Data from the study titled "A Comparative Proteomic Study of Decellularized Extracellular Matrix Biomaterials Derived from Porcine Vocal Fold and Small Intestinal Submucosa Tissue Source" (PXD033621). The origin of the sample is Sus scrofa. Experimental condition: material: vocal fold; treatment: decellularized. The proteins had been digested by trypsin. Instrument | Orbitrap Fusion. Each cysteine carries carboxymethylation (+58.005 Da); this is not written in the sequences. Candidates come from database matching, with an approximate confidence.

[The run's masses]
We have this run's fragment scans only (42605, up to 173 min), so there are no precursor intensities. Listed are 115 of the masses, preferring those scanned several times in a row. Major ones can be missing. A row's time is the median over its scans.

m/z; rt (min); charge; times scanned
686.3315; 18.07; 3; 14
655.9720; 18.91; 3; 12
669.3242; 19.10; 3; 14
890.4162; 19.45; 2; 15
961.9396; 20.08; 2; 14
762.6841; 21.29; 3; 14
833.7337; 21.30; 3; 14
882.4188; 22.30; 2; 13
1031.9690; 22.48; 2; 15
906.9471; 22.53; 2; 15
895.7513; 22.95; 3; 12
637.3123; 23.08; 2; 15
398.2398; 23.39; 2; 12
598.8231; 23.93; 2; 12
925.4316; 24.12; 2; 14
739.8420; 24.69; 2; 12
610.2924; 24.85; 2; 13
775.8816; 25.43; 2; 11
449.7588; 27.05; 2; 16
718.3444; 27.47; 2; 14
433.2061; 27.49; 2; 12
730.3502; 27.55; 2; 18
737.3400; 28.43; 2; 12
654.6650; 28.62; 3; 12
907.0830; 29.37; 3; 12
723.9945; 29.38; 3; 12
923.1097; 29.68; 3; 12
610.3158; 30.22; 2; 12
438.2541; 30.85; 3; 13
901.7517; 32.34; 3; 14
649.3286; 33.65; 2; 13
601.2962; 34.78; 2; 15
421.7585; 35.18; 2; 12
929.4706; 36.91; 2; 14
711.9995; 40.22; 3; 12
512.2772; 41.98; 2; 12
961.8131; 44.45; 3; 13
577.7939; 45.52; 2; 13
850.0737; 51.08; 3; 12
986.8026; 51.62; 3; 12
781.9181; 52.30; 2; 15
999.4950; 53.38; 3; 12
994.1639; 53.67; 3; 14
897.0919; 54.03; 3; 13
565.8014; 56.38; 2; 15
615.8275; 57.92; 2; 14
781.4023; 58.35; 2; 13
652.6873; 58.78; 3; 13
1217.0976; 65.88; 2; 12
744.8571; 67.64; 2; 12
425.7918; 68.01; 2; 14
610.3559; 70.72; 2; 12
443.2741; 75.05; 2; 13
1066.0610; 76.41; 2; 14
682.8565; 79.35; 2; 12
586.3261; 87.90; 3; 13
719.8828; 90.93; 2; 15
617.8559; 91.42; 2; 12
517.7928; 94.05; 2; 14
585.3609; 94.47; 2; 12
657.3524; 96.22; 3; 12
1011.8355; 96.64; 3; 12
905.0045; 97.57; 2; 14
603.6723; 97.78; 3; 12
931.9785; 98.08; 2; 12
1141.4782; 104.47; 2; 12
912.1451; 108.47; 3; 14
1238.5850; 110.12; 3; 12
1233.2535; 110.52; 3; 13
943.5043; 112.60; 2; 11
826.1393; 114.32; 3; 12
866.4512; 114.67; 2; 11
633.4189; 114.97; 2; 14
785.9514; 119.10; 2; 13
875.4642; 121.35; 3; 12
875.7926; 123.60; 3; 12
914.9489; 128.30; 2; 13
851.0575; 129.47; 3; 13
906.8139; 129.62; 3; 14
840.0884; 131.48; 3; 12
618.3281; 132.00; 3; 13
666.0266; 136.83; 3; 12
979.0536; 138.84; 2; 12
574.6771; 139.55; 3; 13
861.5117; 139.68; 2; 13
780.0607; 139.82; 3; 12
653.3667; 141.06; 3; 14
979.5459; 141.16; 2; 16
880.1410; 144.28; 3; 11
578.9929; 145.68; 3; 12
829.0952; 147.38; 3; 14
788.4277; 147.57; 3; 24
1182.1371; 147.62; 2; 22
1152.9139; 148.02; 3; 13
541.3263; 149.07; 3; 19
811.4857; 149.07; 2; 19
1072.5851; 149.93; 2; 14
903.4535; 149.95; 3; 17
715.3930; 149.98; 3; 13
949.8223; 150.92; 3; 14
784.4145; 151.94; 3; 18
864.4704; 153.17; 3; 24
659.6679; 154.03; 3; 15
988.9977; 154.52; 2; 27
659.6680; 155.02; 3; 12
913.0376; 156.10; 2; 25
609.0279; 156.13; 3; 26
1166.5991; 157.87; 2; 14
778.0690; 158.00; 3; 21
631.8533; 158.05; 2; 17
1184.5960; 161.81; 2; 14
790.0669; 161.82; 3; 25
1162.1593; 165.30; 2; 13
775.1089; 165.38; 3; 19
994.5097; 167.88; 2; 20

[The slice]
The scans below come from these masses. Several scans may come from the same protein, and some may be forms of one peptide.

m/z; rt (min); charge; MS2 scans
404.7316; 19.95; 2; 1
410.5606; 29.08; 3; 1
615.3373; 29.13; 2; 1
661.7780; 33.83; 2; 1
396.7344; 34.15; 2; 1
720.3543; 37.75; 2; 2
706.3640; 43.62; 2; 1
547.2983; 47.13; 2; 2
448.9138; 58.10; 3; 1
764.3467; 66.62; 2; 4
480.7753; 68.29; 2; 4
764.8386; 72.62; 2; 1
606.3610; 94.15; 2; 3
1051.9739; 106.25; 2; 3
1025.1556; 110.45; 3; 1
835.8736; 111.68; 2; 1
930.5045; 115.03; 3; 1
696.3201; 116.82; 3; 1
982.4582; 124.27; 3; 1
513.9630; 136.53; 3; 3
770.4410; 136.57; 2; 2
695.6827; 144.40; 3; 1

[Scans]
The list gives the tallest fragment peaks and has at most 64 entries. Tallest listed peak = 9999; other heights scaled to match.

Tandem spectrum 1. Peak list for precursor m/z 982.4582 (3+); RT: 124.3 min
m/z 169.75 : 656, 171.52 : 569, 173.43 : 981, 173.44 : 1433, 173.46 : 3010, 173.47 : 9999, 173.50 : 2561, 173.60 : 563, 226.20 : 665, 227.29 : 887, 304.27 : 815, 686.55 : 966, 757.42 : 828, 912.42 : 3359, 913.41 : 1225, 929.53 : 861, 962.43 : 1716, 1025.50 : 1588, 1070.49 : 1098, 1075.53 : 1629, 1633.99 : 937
Potential peptides:
#1 YPTDGSEIVLLTDGEDNTISACFAEVK: 60%
Source protein: a variant or close relative of Calcium-activated chloride channel regulator 1 (CLCA1, Q9TUB5), if the peptide is right
Labelled peaks: 912.42 = y8, 962.43 = b9, 1025.50 = y9, 1075.53 = b10

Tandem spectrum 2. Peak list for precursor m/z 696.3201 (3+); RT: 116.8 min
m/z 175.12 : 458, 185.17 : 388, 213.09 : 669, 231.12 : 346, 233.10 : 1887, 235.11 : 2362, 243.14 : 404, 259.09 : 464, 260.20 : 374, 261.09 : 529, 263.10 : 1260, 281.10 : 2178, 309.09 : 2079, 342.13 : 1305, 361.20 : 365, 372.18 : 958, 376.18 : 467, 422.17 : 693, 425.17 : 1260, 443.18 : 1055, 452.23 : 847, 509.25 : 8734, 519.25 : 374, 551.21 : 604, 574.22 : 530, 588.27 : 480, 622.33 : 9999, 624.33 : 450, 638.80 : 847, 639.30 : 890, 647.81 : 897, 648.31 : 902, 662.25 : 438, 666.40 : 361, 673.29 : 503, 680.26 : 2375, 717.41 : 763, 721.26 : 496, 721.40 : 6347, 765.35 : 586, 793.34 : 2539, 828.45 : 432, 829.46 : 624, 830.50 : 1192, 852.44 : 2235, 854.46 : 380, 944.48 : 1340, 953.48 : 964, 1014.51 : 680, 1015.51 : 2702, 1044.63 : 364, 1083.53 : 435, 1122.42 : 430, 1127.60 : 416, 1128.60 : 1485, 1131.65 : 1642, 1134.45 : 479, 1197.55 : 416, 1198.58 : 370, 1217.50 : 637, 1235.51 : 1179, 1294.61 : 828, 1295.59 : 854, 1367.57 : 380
Potential peptides:
#1 CFIEEIPDETMVIGNYR: 99%
Source protein: Beta-1,4-galactosyltransferase 7 (TMED9, A0A8D1JG30)
Labelled peaks: 175.12 = y1, 213.09 = int. PD, 231.12 = int. MV, 233.10 = int. TM, 243.14 = int. IE, 259.09 = int. EE, 281.10 = a2, 309.09 = b2, 342.13 = int. PDE, 361.20 = y6++, 372.18 = int. IEE, 422.17 = b3, 443.18 = int. PDET, 452.23 = y3, 509.25 = y4, 551.21 = b4, 574.22 = int. PDETM, 622.33 = y5, 638.80 = y11-H2O++, 639.30 = y11-H2O++ M+1, 647.81 = y11++, 648.31 = y11++ M+1, 662.25 = b5-H2O, 680.26 = b5, 721.40 = y6, 793.34 = b6, 852.44 = y7, 953.48 = y8, 1134.45 = b9, 1197.55 = y10, 1217.50 = b10-H2O, 1235.51 = b10, 1294.61 = y11
Probable co-eluting peptide: CVSTLLDLIQTK (2+), giving 261.09 = b2, 717.41 = y6, 830.50 = y7, 1044.63 = y9, 1131.65 = y10

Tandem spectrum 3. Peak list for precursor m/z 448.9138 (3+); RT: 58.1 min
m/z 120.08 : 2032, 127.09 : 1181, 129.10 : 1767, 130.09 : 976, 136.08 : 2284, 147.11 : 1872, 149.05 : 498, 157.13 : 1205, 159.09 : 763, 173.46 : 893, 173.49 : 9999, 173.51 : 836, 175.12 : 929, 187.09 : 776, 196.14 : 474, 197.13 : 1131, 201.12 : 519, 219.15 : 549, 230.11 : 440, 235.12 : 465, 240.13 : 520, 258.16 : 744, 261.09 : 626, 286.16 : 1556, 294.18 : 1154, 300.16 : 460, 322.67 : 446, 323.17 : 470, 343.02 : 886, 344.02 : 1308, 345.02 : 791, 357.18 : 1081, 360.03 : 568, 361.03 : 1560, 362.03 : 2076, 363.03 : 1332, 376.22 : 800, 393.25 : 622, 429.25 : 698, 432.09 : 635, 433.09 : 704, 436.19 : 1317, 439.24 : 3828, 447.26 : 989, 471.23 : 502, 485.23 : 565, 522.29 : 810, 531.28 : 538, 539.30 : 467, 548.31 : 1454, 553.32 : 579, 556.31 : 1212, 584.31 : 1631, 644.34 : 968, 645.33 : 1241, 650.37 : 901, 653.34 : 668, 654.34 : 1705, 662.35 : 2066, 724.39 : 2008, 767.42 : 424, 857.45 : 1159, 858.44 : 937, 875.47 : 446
Potential peptides:
#1 VWALGGVNTATQK: 99%
Source protein: a variant or close relative of Calcium-activated chloride channel regulator 1 (CLCA1, Q9TUB5)
Labelled peaks: 129.10 = y1-H2O, 130.09 = y1-NH3, 147.11 = y1, 159.09 = imm. W, 258.16 = a2, 286.16 = b2, 322.67 = y6-H2O++, 376.22 = y3, 429.25 = y4-H2O, 447.26 = y4, 531.28 = y5-NH3, 548.31 = y5, 584.31 = b6, 644.34 = y6-H2O, 645.33 = y6-NH3, 662.35 = y6, 857.45 = y9-H2O, 858.44 = y9-NH3, 875.47 = y9

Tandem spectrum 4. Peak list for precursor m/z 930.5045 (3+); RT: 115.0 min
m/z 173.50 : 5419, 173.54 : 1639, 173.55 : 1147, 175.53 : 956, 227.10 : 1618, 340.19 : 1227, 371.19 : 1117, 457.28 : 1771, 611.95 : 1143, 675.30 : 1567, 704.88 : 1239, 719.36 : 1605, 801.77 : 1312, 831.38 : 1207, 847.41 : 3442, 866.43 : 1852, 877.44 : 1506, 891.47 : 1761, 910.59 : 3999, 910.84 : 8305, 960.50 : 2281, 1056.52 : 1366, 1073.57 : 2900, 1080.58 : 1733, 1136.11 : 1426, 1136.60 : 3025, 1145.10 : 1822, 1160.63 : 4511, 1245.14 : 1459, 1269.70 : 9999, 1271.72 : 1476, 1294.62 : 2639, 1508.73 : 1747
Potential peptides:
#1 ISTSLQSQSPQHLLPVLIQAAQLCR: 90%
Source protein: Signal recognition particle subunit SRP72 (A0A480Y0W3)
Labelled peaks: 371.19 = b4-H2O, 719.36 = y6, 847.41 = y7, 960.50 = y8, 1073.57 = y9, 1080.58 = y19++, 1136.11 = y20-NH3++, 1136.60 = y20-NH3++ M+1, 1269.70 = y11

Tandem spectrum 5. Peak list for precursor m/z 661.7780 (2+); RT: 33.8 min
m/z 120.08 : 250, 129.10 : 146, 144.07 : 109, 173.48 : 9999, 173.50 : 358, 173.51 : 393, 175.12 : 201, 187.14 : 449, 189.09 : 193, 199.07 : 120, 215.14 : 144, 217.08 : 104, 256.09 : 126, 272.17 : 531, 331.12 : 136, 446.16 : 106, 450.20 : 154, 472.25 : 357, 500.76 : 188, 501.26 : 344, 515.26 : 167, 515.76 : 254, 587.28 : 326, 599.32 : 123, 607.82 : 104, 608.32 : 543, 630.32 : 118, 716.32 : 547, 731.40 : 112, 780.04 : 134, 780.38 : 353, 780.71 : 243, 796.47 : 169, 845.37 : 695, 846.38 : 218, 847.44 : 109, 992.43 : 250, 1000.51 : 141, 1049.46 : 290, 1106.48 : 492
Potential peptides:
#1 DTGGFEEDAEPR: 99%
Source protein: 45 kDa calcium-binding protein (SDF4, A0A8D1JW90)
Labelled peaks: 120.08 = imm. F, 175.12 = y1, 189.09 = a2, 199.07 = b2-H2O, 217.08 = b2, 256.09 = b3-H2O, 272.17 = y2, 331.12 = b4, 472.25 = y4, 587.28 = y5, 716.32 = y6, 845.37 = y7, 992.43 = y8, 1049.46 = y9, 1106.48 = y10

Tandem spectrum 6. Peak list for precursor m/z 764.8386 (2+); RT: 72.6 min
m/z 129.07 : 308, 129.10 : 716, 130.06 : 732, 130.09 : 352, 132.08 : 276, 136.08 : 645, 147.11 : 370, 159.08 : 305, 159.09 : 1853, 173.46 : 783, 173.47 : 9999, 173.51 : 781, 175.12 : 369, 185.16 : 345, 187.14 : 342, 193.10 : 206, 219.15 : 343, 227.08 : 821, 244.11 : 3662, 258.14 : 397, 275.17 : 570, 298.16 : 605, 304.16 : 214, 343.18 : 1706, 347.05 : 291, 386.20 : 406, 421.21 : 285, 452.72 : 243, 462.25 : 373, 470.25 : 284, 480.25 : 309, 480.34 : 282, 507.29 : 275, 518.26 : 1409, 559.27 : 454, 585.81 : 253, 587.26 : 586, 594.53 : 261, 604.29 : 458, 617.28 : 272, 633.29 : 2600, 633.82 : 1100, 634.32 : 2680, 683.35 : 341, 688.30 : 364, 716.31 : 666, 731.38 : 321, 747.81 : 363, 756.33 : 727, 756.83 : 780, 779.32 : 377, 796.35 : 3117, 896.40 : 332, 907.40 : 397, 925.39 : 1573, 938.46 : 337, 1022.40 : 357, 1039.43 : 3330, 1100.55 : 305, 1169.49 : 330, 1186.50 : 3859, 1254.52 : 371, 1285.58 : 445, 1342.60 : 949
Potential peptides:
#1 WGVFNEYN(+0.98)NEQK: 95%
Source protein: Calcium-activated chloride channel regulator 1 (CLCA1, Q9TUB5)
Labelled peaks: 129.10 = y1-H2O, 130.09 = y1-NH3, 136.08 = imm. Y, 147.11 = y1, 159.09 = imm. W, 244.11 = b2, 258.14 = y2-NH3, 275.17 = y2, 343.18 = b3, 386.20 = y3-H2O, 518.26 = y4, 587.26 = b5-NH3, 604.29 = b5, 633.29 = y5, 716.31 = b6-NH3, 756.33 = prec-NH3++, 779.32 = y6-NH3, 796.35 = y6, 896.40 = b7, 925.39 = y7, 1022.40 = y8-NH3, 1039.43 = y8, 1169.49 = y9-NH3, 1186.50 = y9, 1254.52 = b10, 1285.58 = y10, 1342.60 = y11

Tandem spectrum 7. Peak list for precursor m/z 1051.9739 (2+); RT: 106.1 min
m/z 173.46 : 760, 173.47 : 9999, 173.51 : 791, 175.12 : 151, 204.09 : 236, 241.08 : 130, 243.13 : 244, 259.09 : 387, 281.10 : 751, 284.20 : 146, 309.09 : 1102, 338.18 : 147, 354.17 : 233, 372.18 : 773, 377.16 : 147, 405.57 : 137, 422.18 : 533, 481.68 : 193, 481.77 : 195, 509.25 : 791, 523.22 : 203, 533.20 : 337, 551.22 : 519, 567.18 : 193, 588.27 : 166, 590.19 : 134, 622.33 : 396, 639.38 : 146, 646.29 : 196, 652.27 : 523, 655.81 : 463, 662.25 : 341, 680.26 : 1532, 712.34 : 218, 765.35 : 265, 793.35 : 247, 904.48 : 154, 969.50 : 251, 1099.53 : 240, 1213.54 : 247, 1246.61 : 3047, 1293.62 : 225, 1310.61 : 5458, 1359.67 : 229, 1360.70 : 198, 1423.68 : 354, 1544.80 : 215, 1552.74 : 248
Relative to scan 2, the neutral mass is about 15.99 Da heavier. Recurring here: scan 2's b2, b3, b4, b5, b6, y1, y4 and y5. Moved by the same mass, divided by the ion's charge: that scan's y10 to 1213.54, y11 to 1310.61, y11++ to 655.81.
Potential peptides:
#1 CFIEEIPDETM(+15.99)VIGNYR: 99%
Source protein: Beta-1,4-galactosyltransferase 7 (TMED9, A0A8D1JG30)
Labelled peaks: 175.12 = y1, 241.08 = int. EE-H2O, 243.13 = int. IE, 259.09 = int. EE, 281.10 = a2, 309.09 = b2, 338.18 = y2, 354.17 = int. IEE-H2O, 372.18 = int. IEE, 422.18 = b3, 509.25 = y4, 523.22 = a4, 533.20 = b4-H2O, 551.22 = b4, 622.33 = y5, 652.27 = a5, 655.81 = y11++, 662.25 = b5-H2O, 680.26 = b5, 765.35 = a6, 793.35 = b6, 1213.54 = y10, 1246.61 = y11-CH4SO, 1310.61 = y11, 1423.68 = y12, 1552.74 = y13

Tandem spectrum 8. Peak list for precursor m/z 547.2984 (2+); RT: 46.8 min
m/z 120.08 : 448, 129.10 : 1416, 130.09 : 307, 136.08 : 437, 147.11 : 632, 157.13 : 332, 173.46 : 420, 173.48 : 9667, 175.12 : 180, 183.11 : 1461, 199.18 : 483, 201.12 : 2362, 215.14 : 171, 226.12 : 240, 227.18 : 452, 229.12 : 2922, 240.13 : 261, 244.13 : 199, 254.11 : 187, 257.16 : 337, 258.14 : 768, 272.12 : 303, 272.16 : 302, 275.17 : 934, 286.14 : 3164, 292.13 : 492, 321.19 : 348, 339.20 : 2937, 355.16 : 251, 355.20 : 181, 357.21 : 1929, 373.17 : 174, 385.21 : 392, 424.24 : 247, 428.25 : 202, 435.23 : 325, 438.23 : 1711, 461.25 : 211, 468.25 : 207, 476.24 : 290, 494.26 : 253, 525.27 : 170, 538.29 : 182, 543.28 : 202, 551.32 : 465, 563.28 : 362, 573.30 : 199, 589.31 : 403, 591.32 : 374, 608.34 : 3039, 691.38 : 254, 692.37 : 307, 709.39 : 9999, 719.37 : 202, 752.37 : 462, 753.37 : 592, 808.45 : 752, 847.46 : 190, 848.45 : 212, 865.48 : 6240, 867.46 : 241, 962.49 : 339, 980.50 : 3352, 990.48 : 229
Potential peptides:
#1 LDGVTGLYQK: 99%
Source protein: a variant or close relative of Calcium-activated chloride channel regulator 1 (CLCA1, Q9TUB5)
Labelled peaks: 129.10 = y1-H2O, 130.09 = y1-NH3, 136.08 = imm. Y, 147.11 = y1, 201.12 = a2, 229.12 = b2, 257.16 = y2-H2O, 258.14 = a3, 272.12 = int. DGV, 275.17 = y2, 286.14 = b3, 292.13 = int. YQ, 355.20 = y6++, 357.21 = a4, 373.17 = int. DGVT, 385.21 = b4, 424.24 = y8-H2O++, 435.23 = int. TGLY, 438.23 = y3, 468.25 = b5-H2O, 525.27 = b6-H2O, 538.29 = prec-H2O++, 543.28 = b6, 551.32 = y4, 591.32 = y5-NH3, 608.34 = y5, 691.38 = y6-H2O, 709.39 = y6, 808.45 = y7, 847.46 = y8-H2O, 848.45 = y8-NH3, 865.48 = y8, 962.49 = y9-H2O, 980.50 = y9

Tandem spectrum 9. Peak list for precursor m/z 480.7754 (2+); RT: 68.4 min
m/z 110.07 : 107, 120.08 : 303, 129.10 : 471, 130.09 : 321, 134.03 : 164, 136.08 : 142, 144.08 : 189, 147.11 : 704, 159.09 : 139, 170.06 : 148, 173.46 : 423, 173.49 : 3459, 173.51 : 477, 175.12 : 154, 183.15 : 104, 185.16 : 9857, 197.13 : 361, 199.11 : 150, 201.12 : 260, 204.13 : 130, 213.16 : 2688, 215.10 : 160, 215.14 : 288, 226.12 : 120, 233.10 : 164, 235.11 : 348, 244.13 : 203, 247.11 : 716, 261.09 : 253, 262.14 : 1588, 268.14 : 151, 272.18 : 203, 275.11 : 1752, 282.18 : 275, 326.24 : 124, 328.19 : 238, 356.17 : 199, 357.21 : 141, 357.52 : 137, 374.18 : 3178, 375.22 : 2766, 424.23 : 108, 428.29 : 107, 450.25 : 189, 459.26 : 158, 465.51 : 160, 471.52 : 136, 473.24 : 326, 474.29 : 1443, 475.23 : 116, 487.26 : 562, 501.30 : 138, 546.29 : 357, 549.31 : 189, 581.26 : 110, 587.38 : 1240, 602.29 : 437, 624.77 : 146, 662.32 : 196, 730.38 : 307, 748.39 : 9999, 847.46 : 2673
Potential peptides:
#1 IVCLVLDK: 99%
Source protein: Calcium-activated chloride channel regulator 1 (CLCA1, Q9TUB5)
Labelled peaks: 129.10 = y1-H2O, 130.09 = y1-NH3, 147.11 = y1, 185.16 = a2, 213.16 = b2, 233.10 = int. VC-CO, 244.13 = y2-H2O, 247.11 = int. CL-CO, 261.09 = int. VC, 262.14 = y2, 275.11 = int. CL, 326.24 = int. LVL, 328.19 = int. VLD, 356.17 = b3-H2O, 357.21 = y3-H2O, 374.18 = b3, 375.22 = y3, 424.23 = y7++, 459.26 = a4, 473.24 = int. VCLV, 474.29 = y4, 487.26 = b4, 587.38 = y5, 730.38 = y6-H2O, 748.39 = y6, 847.46 = y7

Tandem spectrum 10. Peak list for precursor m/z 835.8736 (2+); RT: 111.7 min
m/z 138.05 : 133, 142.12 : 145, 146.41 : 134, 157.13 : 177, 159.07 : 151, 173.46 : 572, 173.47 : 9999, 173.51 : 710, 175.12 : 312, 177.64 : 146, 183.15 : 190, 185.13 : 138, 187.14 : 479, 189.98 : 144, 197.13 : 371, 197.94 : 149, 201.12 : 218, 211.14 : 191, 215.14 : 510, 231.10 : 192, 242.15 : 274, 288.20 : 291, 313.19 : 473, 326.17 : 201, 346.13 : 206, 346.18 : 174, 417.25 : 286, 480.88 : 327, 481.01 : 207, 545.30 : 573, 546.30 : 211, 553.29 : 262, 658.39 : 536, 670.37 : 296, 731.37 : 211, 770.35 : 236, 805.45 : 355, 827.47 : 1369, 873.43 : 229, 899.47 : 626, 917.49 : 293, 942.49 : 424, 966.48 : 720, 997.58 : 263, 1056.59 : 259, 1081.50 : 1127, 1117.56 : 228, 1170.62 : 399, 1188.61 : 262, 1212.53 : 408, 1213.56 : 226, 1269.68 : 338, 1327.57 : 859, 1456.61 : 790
Potential peptides:
#1 ITEDMDCFLQELR: 99%
Source protein: Phosphomannomutase (A0A8D1AX36)
Labelled peaks: 175.12 = y1, 187.14 = a2, 197.13 = b2-H2O, 215.14 = b2, 288.20 = y2, 326.17 = b3-H2O, 346.13 = int. TED, 417.25 = y3, 545.30 = y4, 658.39 = y5, 805.45 = y6, 966.48 = y7, 1081.50 = y8, 1212.53 = y9, 1327.57 = y10, 1456.61 = y11

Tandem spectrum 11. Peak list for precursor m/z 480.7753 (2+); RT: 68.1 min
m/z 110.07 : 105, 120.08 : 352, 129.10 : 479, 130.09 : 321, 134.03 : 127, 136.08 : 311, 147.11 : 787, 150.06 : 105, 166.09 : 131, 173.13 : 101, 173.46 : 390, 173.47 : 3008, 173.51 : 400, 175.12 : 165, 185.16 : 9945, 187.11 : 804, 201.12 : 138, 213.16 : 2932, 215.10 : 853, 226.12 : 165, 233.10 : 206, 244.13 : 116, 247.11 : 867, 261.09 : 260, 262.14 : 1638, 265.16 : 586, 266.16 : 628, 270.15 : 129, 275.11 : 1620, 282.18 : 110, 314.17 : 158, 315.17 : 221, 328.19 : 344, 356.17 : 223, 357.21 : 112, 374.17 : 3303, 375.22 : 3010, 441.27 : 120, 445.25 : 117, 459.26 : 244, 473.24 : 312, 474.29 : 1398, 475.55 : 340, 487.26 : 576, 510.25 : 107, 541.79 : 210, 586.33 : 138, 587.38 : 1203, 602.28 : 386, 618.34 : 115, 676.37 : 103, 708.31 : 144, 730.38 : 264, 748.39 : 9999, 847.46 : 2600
Same precursor as scan 9 and at about the same time. The peaks in common include that scan's b4, y1, y2, y3, y4, y5, y6 and y7.
Potential peptides:
#1 IVCLVLDK: 99%
Source protein: Calcium-activated chloride channel regulator 1 (CLCA1, Q9TUB5)
Labelled peaks: 129.10 = y1-H2O, 130.09 = y1-NH3, 147.11 = y1, 185.16 = a2, 213.16 = b2, 233.10 = int. VC-CO, 244.13 = y2-H2O, 247.11 = int. CL-CO, 261.09 = int. VC, 262.14 = y2, 275.11 = int. CL, 328.19 = int. VLD, 356.17 = b3-H2O, 357.21 = y3-H2O, 374.17 = b3, 375.22 = y3, 441.27 = int. LVLD, 459.26 = a4, 473.24 = int. VCLV, 474.29 = y4, 487.26 = b4, 586.33 = b5, 587.38 = y5, 730.38 = y6-H2O, 748.39 = y6, 847.46 = y7

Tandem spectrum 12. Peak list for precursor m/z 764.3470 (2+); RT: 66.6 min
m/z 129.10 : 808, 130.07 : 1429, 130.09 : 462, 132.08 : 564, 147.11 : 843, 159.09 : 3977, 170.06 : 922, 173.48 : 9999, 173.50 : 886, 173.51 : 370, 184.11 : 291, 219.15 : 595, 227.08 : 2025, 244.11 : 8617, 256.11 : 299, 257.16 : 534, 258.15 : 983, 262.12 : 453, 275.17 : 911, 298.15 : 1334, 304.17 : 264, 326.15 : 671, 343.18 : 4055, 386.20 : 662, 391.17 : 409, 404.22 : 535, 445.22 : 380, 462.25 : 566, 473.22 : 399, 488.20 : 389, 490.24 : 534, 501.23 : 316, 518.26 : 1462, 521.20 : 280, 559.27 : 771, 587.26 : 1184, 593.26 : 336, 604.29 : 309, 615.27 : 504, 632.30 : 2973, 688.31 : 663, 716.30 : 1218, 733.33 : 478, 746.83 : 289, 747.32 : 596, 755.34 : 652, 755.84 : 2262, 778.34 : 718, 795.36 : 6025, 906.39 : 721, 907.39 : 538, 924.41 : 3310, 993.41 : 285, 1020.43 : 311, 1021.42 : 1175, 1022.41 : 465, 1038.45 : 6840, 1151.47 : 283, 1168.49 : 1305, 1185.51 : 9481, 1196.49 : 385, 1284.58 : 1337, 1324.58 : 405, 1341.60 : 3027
Against scan 6, the neutral mass is about 0.98 Da lighter. The peaks in common include that scan's b2, b3, b5, y1, y2 and y4. Shifted by that mass: that scan's y5 to 632.30, y6 to 795.36, y7 to 924.41, y8 to 1038.45, y9 to 1185.51.
Potential peptides:
#1 WGVFNEYNNEQK: 99%
Source protein: Calcium-activated chloride channel regulator 1 (CLCA1, Q9TUB5)
Labelled peaks: 129.10 = y1-H2O, 130.09 = y1-NH3, 147.11 = y1, 159.09 = imm. W, 244.11 = b2, 257.16 = y2-H2O, 258.15 = y2-NH3, 262.12 = int. FN, 275.17 = y2, 304.17 = int. GVF, 343.18 = b3, 386.20 = y3-H2O, 404.22 = y3, 462.25 = a4, 490.24 = b4, 501.23 = y4-NH3, 518.26 = y4, 521.20 = int. NEYN, 587.26 = b5-NH3, 593.26 = y9++, 604.29 = b5, 615.27 = y5-NH3, 632.30 = y5, 716.30 = b6-NH3, 733.33 = b6, 755.34 = prec-H2O++, 755.84 = prec-NH3++, 778.34 = y6-NH3, 795.36 = y6, 906.39 = y7-H2O, 907.39 = y7-NH3, 924.41 = y7, 993.41 = b8-NH3, 1020.43 = y8-H2O, 1021.42 = y8-NH3, 1038.45 = y8, 1168.49 = y9-NH3, 1185.51 = y9, 1284.58 = y10, 1324.58 = y11-NH3, 1341.60 = y11

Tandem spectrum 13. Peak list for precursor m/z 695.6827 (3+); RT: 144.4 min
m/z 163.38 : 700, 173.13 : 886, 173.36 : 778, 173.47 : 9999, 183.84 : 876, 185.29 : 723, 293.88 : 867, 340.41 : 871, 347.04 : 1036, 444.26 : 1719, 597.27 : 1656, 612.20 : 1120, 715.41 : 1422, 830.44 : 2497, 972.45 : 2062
Potential peptides:
#1 (+42.01)-AAPGPALCLFDVDGTLTAPR: 60%
Source protein: Phosphomannomutase (A0A8D1AX36), if the peptide is right
Labelled peaks: 444.26 = y4, 715.41 = y7, 830.44 = y8

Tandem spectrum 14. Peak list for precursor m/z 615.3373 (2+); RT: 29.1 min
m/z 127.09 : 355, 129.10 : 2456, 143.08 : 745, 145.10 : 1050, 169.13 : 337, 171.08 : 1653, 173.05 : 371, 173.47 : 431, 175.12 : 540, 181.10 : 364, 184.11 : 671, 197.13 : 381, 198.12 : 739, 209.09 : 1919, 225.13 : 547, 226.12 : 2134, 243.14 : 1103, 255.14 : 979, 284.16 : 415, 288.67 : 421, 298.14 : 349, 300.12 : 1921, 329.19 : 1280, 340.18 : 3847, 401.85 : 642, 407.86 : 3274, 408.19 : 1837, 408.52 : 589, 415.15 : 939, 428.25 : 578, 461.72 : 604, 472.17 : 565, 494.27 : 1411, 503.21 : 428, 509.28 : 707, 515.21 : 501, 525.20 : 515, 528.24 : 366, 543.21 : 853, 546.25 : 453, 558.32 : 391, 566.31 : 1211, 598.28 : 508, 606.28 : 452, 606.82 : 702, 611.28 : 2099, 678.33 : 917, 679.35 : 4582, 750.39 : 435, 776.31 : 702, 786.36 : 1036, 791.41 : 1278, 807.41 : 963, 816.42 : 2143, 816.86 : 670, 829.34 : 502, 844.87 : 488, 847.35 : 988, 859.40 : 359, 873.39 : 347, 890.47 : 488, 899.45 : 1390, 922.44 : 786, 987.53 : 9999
Potential peptides:
#1 NKPVICSAAIR: 99%
Source protein: a variant or close relative of Calcium-activated chloride channel regulator 1 (CLCA1, Q9TUB5)
Labelled peaks: 175.12 = y1, 225.13 = b2-H2O, 226.12 = b2-NH3, 243.14 = b2, 494.27 = y9++, 558.32 = y10++, 606.82 = prec-NH3++, 678.33 = y6, 791.41 = y7, 890.47 = y8, 987.53 = y9

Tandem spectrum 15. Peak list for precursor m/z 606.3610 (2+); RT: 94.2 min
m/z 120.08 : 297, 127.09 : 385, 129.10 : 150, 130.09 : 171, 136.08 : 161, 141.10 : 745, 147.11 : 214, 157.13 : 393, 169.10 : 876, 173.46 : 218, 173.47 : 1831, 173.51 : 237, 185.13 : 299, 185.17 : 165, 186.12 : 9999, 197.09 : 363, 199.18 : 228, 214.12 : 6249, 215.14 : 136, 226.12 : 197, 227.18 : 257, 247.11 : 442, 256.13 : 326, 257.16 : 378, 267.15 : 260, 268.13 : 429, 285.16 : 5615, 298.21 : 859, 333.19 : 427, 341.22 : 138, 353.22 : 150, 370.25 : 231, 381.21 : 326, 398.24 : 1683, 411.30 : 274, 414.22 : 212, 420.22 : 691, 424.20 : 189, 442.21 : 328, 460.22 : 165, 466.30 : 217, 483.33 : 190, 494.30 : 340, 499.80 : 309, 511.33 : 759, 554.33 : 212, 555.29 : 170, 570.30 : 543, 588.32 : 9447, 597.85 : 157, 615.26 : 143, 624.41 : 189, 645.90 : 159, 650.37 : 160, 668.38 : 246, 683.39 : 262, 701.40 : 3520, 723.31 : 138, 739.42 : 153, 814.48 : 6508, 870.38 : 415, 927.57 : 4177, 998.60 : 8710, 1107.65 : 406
Potential peptides:
#1 NVAILIPASWK: 99%
Source protein: Calcium-activated chloride channel regulator 1 (CLCA1, Q9TUB5)
Labelled peaks: 129.10 = y1-H2O, 130.09 = y1-NH3, 141.10 = int. PA-CO, 147.11 = y1, 157.13 = int. AI-CO, 169.10 = int. PA, 185.13 = int. AI, 186.12 = a2, 197.09 = b2-NH3, 199.18 = int. IL-CO, 214.12 = b2, 227.18 = int. IL, 256.13 = int. PAS, 257.16 = a3, 267.15 = b3-H2O, 268.13 = b3-NH3, 285.16 = b3, 298.21 = int. AIL, 333.19 = y2, 370.25 = a4, 381.21 = b4-NH3, 398.24 = b4, 411.30 = int. AILI, 420.22 = y3, 442.21 = int. PASW, 483.33 = a5, 494.30 = b5-NH3, 511.33 = b5, 570.30 = y5-H2O, 588.32 = y5, 597.85 = prec-NH3++, 624.41 = b6, 683.39 = y6-H2O, 701.40 = y6, 814.48 = y7, 927.57 = y8, 998.60 = y9

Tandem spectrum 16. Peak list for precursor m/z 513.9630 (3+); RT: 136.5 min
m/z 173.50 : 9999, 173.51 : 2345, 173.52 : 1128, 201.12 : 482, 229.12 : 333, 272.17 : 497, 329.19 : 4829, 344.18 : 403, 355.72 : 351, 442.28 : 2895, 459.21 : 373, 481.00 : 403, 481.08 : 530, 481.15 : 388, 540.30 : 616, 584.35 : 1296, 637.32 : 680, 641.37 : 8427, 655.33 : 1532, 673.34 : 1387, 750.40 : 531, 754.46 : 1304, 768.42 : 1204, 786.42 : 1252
Potential peptides:
#1 LDTLTELLGAALGPR: 99%
Source protein: Intermediate conductance calcium-activated potassium channel protein 4 (KCNN4, A0A4X1W3A5)
Labelled peaks: 201.12 = a2, 229.12 = b2, 272.17 = y2, 329.19 = y3, 344.18 = int. LTE, 442.28 = y4, 584.35 = y6, 641.37 = y7, 655.33 = b6-H2O, 673.34 = b6, 754.46 = y8, 768.42 = b7-H2O, 786.42 = b7

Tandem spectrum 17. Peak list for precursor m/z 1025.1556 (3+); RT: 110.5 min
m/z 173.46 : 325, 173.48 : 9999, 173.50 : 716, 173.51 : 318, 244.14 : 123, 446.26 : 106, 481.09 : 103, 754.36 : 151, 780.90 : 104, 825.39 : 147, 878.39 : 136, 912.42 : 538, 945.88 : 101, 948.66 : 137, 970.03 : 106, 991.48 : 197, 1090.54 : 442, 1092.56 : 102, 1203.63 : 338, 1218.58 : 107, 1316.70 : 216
Potential peptides:
#1 KYPTDGSEIVLLTDGEDNTISACFAEVK: 90%
Source protein: a variant or close relative of Calcium-activated chloride channel regulator 1 (CLCA1, Q9TUB5)
Labelled peaks: 446.26 = y4, 825.39 = y7, 878.39 = b8, 912.42 = y8, 991.48 = b9, 1090.54 = b10, 1203.63 = b11, 1316.70 = b12

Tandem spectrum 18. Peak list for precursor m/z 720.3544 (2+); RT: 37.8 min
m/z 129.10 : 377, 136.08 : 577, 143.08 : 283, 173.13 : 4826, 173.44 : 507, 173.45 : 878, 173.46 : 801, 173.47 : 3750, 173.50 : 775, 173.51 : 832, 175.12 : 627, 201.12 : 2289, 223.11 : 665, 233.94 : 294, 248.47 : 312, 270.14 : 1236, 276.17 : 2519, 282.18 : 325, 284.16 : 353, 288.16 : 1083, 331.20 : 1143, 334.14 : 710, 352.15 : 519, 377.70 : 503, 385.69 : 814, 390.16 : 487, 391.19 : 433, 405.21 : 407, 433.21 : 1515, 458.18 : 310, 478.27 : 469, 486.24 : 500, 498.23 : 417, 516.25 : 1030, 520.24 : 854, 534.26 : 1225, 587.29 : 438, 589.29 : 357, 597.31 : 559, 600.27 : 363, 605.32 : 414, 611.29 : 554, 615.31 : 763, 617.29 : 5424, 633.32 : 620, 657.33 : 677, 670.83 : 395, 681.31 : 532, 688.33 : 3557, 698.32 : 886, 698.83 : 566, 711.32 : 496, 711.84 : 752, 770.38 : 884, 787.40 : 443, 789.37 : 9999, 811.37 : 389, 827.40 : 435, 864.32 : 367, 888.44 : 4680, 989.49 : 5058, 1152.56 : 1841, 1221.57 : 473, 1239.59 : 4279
Potential peptides:
#1 TVSYTVTAPEDTR: 99%
Source protein: Phosphomannomutase (A0A8D1AX36)
Labelled peaks: 136.08 = imm. Y, 173.13 = a2, 175.12 = y1, 201.12 = b2, 270.14 = b3-H2O, 276.17 = y2, 288.16 = b3, 334.14 = int. SYT-H2O, 352.15 = int. SYT, 391.19 = y3, 433.21 = b4-H2O, 486.24 = y9-H2O++, 534.26 = b5-H2O, 611.29 = y11-H2O++, 617.29 = y5, 633.32 = b6-H2O, 688.33 = y6, 711.84 = prec-NH3++, 789.37 = y7, 888.44 = y8, 989.49 = y9, 1152.56 = y10, 1221.57 = y11-H2O, 1239.59 = y11

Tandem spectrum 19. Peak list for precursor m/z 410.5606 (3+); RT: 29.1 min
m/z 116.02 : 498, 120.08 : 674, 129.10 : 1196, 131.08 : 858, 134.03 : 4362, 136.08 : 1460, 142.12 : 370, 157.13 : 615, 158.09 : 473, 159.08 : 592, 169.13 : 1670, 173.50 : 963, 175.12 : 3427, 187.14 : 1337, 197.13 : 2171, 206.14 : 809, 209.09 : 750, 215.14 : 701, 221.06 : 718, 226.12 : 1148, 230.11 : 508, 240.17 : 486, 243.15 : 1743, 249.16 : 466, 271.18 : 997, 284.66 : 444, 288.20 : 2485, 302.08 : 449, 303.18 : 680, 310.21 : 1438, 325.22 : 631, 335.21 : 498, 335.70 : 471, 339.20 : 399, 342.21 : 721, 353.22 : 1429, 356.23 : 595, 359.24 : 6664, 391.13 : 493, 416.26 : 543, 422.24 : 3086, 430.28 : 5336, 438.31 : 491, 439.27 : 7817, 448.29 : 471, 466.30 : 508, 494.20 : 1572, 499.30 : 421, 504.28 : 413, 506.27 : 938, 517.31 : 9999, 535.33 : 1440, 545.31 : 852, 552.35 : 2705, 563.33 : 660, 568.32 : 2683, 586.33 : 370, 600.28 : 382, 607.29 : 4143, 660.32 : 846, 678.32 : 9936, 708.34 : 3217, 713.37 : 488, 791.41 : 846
The same neutral mass as scan 14, in a different charge state and at about the same time. Recurring here: scan 14's b2, y1, y6 and y7.
Potential peptides:
#1 NKPVICSAAIR: 99%
Source protein: a variant or close relative of Calcium-activated chloride channel regulator 1 (CLCA1, Q9TUB5)
Labelled peaks: 131.08 = int. SA-CO, 158.09 = y1-NH3, 159.08 = int. SA, 169.13 = int. PV-CO, 175.12 = y1, 197.13 = int. PV, 226.12 = b2-NH3, 230.11 = int. SAA, 243.15 = b2, 271.18 = y2-NH3, 288.20 = y2, 310.21 = int. PVI, 325.22 = int. KPV, 342.21 = y3-NH3, 359.24 = y3, 391.13 = int. CSAA, 422.24 = b4-NH3, 430.28 = y4, 438.31 = int. KPVI, 439.27 = b4, 499.30 = y5-H2O, 517.31 = y5, 535.33 = b5-NH3, 552.35 = b5, 660.32 = y6-H2O, 678.32 = y6, 713.37 = b6, 791.41 = y7

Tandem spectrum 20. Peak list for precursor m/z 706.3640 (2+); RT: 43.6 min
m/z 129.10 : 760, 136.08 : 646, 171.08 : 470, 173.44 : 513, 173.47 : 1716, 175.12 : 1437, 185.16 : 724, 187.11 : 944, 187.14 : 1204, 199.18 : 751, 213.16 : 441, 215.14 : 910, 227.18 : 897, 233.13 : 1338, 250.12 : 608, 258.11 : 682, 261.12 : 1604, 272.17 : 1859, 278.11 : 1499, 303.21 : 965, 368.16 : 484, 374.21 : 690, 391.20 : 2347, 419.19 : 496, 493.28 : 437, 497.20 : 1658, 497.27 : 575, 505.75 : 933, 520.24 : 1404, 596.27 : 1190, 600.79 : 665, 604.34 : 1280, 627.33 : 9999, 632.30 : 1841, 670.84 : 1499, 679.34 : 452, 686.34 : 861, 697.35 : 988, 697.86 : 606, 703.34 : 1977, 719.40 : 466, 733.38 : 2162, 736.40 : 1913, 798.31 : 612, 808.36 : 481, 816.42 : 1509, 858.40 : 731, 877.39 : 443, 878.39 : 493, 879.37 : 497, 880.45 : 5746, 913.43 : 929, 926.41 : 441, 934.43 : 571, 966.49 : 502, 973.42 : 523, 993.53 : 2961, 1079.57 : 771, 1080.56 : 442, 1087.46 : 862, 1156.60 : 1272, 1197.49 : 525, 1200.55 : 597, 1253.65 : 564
Potential peptides:
#1 ASPYLFEATEKR: 99%
Source protein: Calcium-activated chloride channel regulator 1 (CLCA1, Q9TUB5)
Labelled peaks: 136.08 = imm. Y, 175.12 = y1, 233.13 = int. PY-CO, 261.12 = int. PY, 303.21 = y2, 391.20 = a4, 419.19 = b4, 497.27 = y8++, 604.34 = y5, 627.33 = y10++, 670.84 = y11++, 679.34 = b6, 733.38 = y6, 880.45 = y7, 993.53 = y8, 1156.60 = y9, 1253.65 = y10

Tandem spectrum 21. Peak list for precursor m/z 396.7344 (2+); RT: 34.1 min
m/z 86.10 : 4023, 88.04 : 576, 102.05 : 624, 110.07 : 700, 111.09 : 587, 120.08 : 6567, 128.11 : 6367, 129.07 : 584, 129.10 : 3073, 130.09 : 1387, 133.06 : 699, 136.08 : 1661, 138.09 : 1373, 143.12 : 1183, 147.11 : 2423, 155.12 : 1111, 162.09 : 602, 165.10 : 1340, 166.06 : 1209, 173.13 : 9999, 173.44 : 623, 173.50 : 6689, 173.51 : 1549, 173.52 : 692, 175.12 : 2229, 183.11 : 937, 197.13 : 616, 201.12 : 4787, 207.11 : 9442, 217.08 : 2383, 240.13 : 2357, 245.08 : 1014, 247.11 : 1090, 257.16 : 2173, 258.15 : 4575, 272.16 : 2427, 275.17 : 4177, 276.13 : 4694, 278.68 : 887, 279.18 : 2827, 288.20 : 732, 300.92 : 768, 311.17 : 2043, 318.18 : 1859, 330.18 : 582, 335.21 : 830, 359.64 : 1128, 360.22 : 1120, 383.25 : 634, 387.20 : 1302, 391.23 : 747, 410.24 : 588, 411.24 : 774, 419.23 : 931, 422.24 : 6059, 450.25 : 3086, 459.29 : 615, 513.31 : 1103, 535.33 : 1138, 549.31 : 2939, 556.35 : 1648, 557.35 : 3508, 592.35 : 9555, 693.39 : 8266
Potential peptides:
#1 VTGLFQK: 99%
Source protein: Calcium-activated chloride channel regulator 1 (CLCA1, Q9TUB5)
Labelled peaks: 86.10 = imm. L/I, 120.08 = imm. F, 129.10 = y1-H2O, 130.09 = y1-NH3, 147.11 = y1, 173.13 = a2, 183.11 = b2-H2O, 201.12 = b2, 240.13 = b3-H2O, 257.16 = y2-H2O, 258.15 = b3, 272.16 = int. TGL, 275.17 = y2, 276.13 = int. FQ, 318.18 = int. GLF, 419.23 = int. TGLF, 422.24 = y3, 535.33 = y4, 592.35 = y5, 693.39 = y6

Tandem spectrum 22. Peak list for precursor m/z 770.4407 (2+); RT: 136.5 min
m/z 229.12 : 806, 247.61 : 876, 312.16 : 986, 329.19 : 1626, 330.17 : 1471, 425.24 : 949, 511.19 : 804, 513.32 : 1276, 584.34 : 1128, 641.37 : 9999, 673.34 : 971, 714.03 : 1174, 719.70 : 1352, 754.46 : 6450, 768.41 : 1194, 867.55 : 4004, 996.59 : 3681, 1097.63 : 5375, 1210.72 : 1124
Same neutral mass as scan 16, in a different charge state and at about the same time. Recurring here: that scan's b2, b6, y3, y6, y7 and y8.
Potential peptides:
#1 LDTLTELLGAALGPR: 99%
Source protein: Intermediate conductance calcium-activated potassium channel protein 4 (KCNN4, A0A4X1W3A5)
Labelled peaks: 229.12 = b2, 312.16 = b3-H2O, 329.19 = y3, 330.17 = b3, 425.24 = b4-H2O, 513.32 = y5, 584.34 = y6, 641.37 = y7, 673.34 = b6, 754.46 = y8, 768.41 = b7-H2O, 867.55 = y9, 996.59 = y10, 1097.63 = y11, 1210.72 = y12

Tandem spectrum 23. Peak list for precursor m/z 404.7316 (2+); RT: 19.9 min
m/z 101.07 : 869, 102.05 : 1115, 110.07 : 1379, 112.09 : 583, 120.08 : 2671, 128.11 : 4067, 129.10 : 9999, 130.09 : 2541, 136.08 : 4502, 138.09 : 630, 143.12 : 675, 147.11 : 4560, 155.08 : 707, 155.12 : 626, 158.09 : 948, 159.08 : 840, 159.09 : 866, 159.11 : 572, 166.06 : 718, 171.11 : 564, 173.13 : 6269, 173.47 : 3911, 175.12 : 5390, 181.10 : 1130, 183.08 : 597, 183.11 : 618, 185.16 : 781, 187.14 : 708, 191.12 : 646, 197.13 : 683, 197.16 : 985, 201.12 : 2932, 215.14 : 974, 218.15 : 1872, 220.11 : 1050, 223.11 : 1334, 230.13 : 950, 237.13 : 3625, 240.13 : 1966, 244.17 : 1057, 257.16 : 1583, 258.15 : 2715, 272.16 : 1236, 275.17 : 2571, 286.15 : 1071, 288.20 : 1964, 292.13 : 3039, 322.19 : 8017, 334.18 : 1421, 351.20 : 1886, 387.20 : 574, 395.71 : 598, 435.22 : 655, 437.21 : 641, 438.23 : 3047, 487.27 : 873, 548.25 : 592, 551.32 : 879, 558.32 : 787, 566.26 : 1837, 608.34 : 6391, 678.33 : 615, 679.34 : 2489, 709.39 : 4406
Against scan 8, the neutral mass is about 285.13 Da lighter. Shared peaks include scan 8's y1, y2, y3, y4, y5 and y6. Shifted by that mass: scan 8's b6 to 258.15 (b3 here).
Potential peptides:
#1 VTGLYQK: 99%
Source protein: a variant or close relative of Calcium-activated chloride channel regulator 1 (CLCA1, Q9TUB5)
Labelled peaks: 101.07 = imm. Q, 129.10 = y1-H2O, 130.09 = y1-NH3, 136.08 = imm. Y, 147.11 = y1, 173.13 = a2, 183.11 = b2-H2O, 201.12 = b2, 240.13 = b3-H2O, 257.16 = y2-H2O, 258.15 = b3, 272.16 = int. TGL, 275.17 = y2, 435.22 = int. TGLY, 438.23 = y3, 551.32 = y4, 608.34 = y5, 709.39 = y6

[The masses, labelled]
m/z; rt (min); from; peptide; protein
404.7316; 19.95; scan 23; VTGLYQK; a variant or close relative of CLCA1
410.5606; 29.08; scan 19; NKPVICSAAIR; a variant or close relative of CLCA1
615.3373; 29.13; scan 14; NKPVICSAAIR; a variant or close relative of CLCA1
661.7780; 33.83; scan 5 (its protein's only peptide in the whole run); DTGGFEEDAEPR; SDF4 (rests on one peptide)
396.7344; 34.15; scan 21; VTGLFQK; CLCA1
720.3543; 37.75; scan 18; TVSYTVTAPEDTR; Phosphomannomutase (A0A8D1AX36)
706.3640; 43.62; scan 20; ASPYLFEATEKR; CLCA1
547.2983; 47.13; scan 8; LDGVTGLYQK; a variant or close relative of CLCA1
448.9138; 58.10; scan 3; VWALGGVNTATQK; a variant or close relative of CLCA1
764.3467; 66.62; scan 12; WGVFNEYNNEQK; CLCA1
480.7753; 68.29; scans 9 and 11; IVCLVLDK; CLCA1
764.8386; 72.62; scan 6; WGVFNEYN(+0.98)NEQK; CLCA1
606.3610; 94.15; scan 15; NVAILIPASWK; CLCA1
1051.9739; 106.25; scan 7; CFIEEIPDETM(+15.99)VIGNYR; TMED9
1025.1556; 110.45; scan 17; KYPTDGSEIVLLTDGEDNTISACFAEVK; a variant or close relative of CLCA1
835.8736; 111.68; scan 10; ITEDMDCFLQELR; Phosphomannomutase (A0A8D1AX36)
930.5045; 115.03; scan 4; ISTSLQSQSPQHLLPVLIQAAQLCR; Signal recognition particle subunit SRP72 (A0A480Y0W3)
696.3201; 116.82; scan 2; CFIEEIPDETMVIGNYR; TMED9
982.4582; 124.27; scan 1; YPTDGSEIVLLTDGEDNTISACFAEVK (uncertain); a variant or close relative of CLCA1, if the peptide is right
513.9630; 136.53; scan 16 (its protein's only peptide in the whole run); LDTLTELLGAALGPR; KCNN4 (rests on one peptide)
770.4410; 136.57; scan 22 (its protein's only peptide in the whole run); LDTLTELLGAALGPR; KCNN4 (rests on one peptide)
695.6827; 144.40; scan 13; (+42.01)-AAPGPALCLFDVDGTLTAPR (uncertain); Phosphomannomutase (A0A8D1AX36), if the peptide is right

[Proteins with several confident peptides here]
- Scans 3, 6, 8, 9, 11, 12, 14, 15, 17, 19, 20, 21 and 23: 10 peptides of Calcium-activated chloride channel regulator 1 (CLCA1, Q9TUB5) or of its close relatives. Scan 1 may belong here too.
- Scans 10 and 18: 2 peptides of Phosphomannomutase (A0A8D1AX36). These scans cover residues 24-36 and 210-222 of its 230 residues. Scan 13 may belong here too.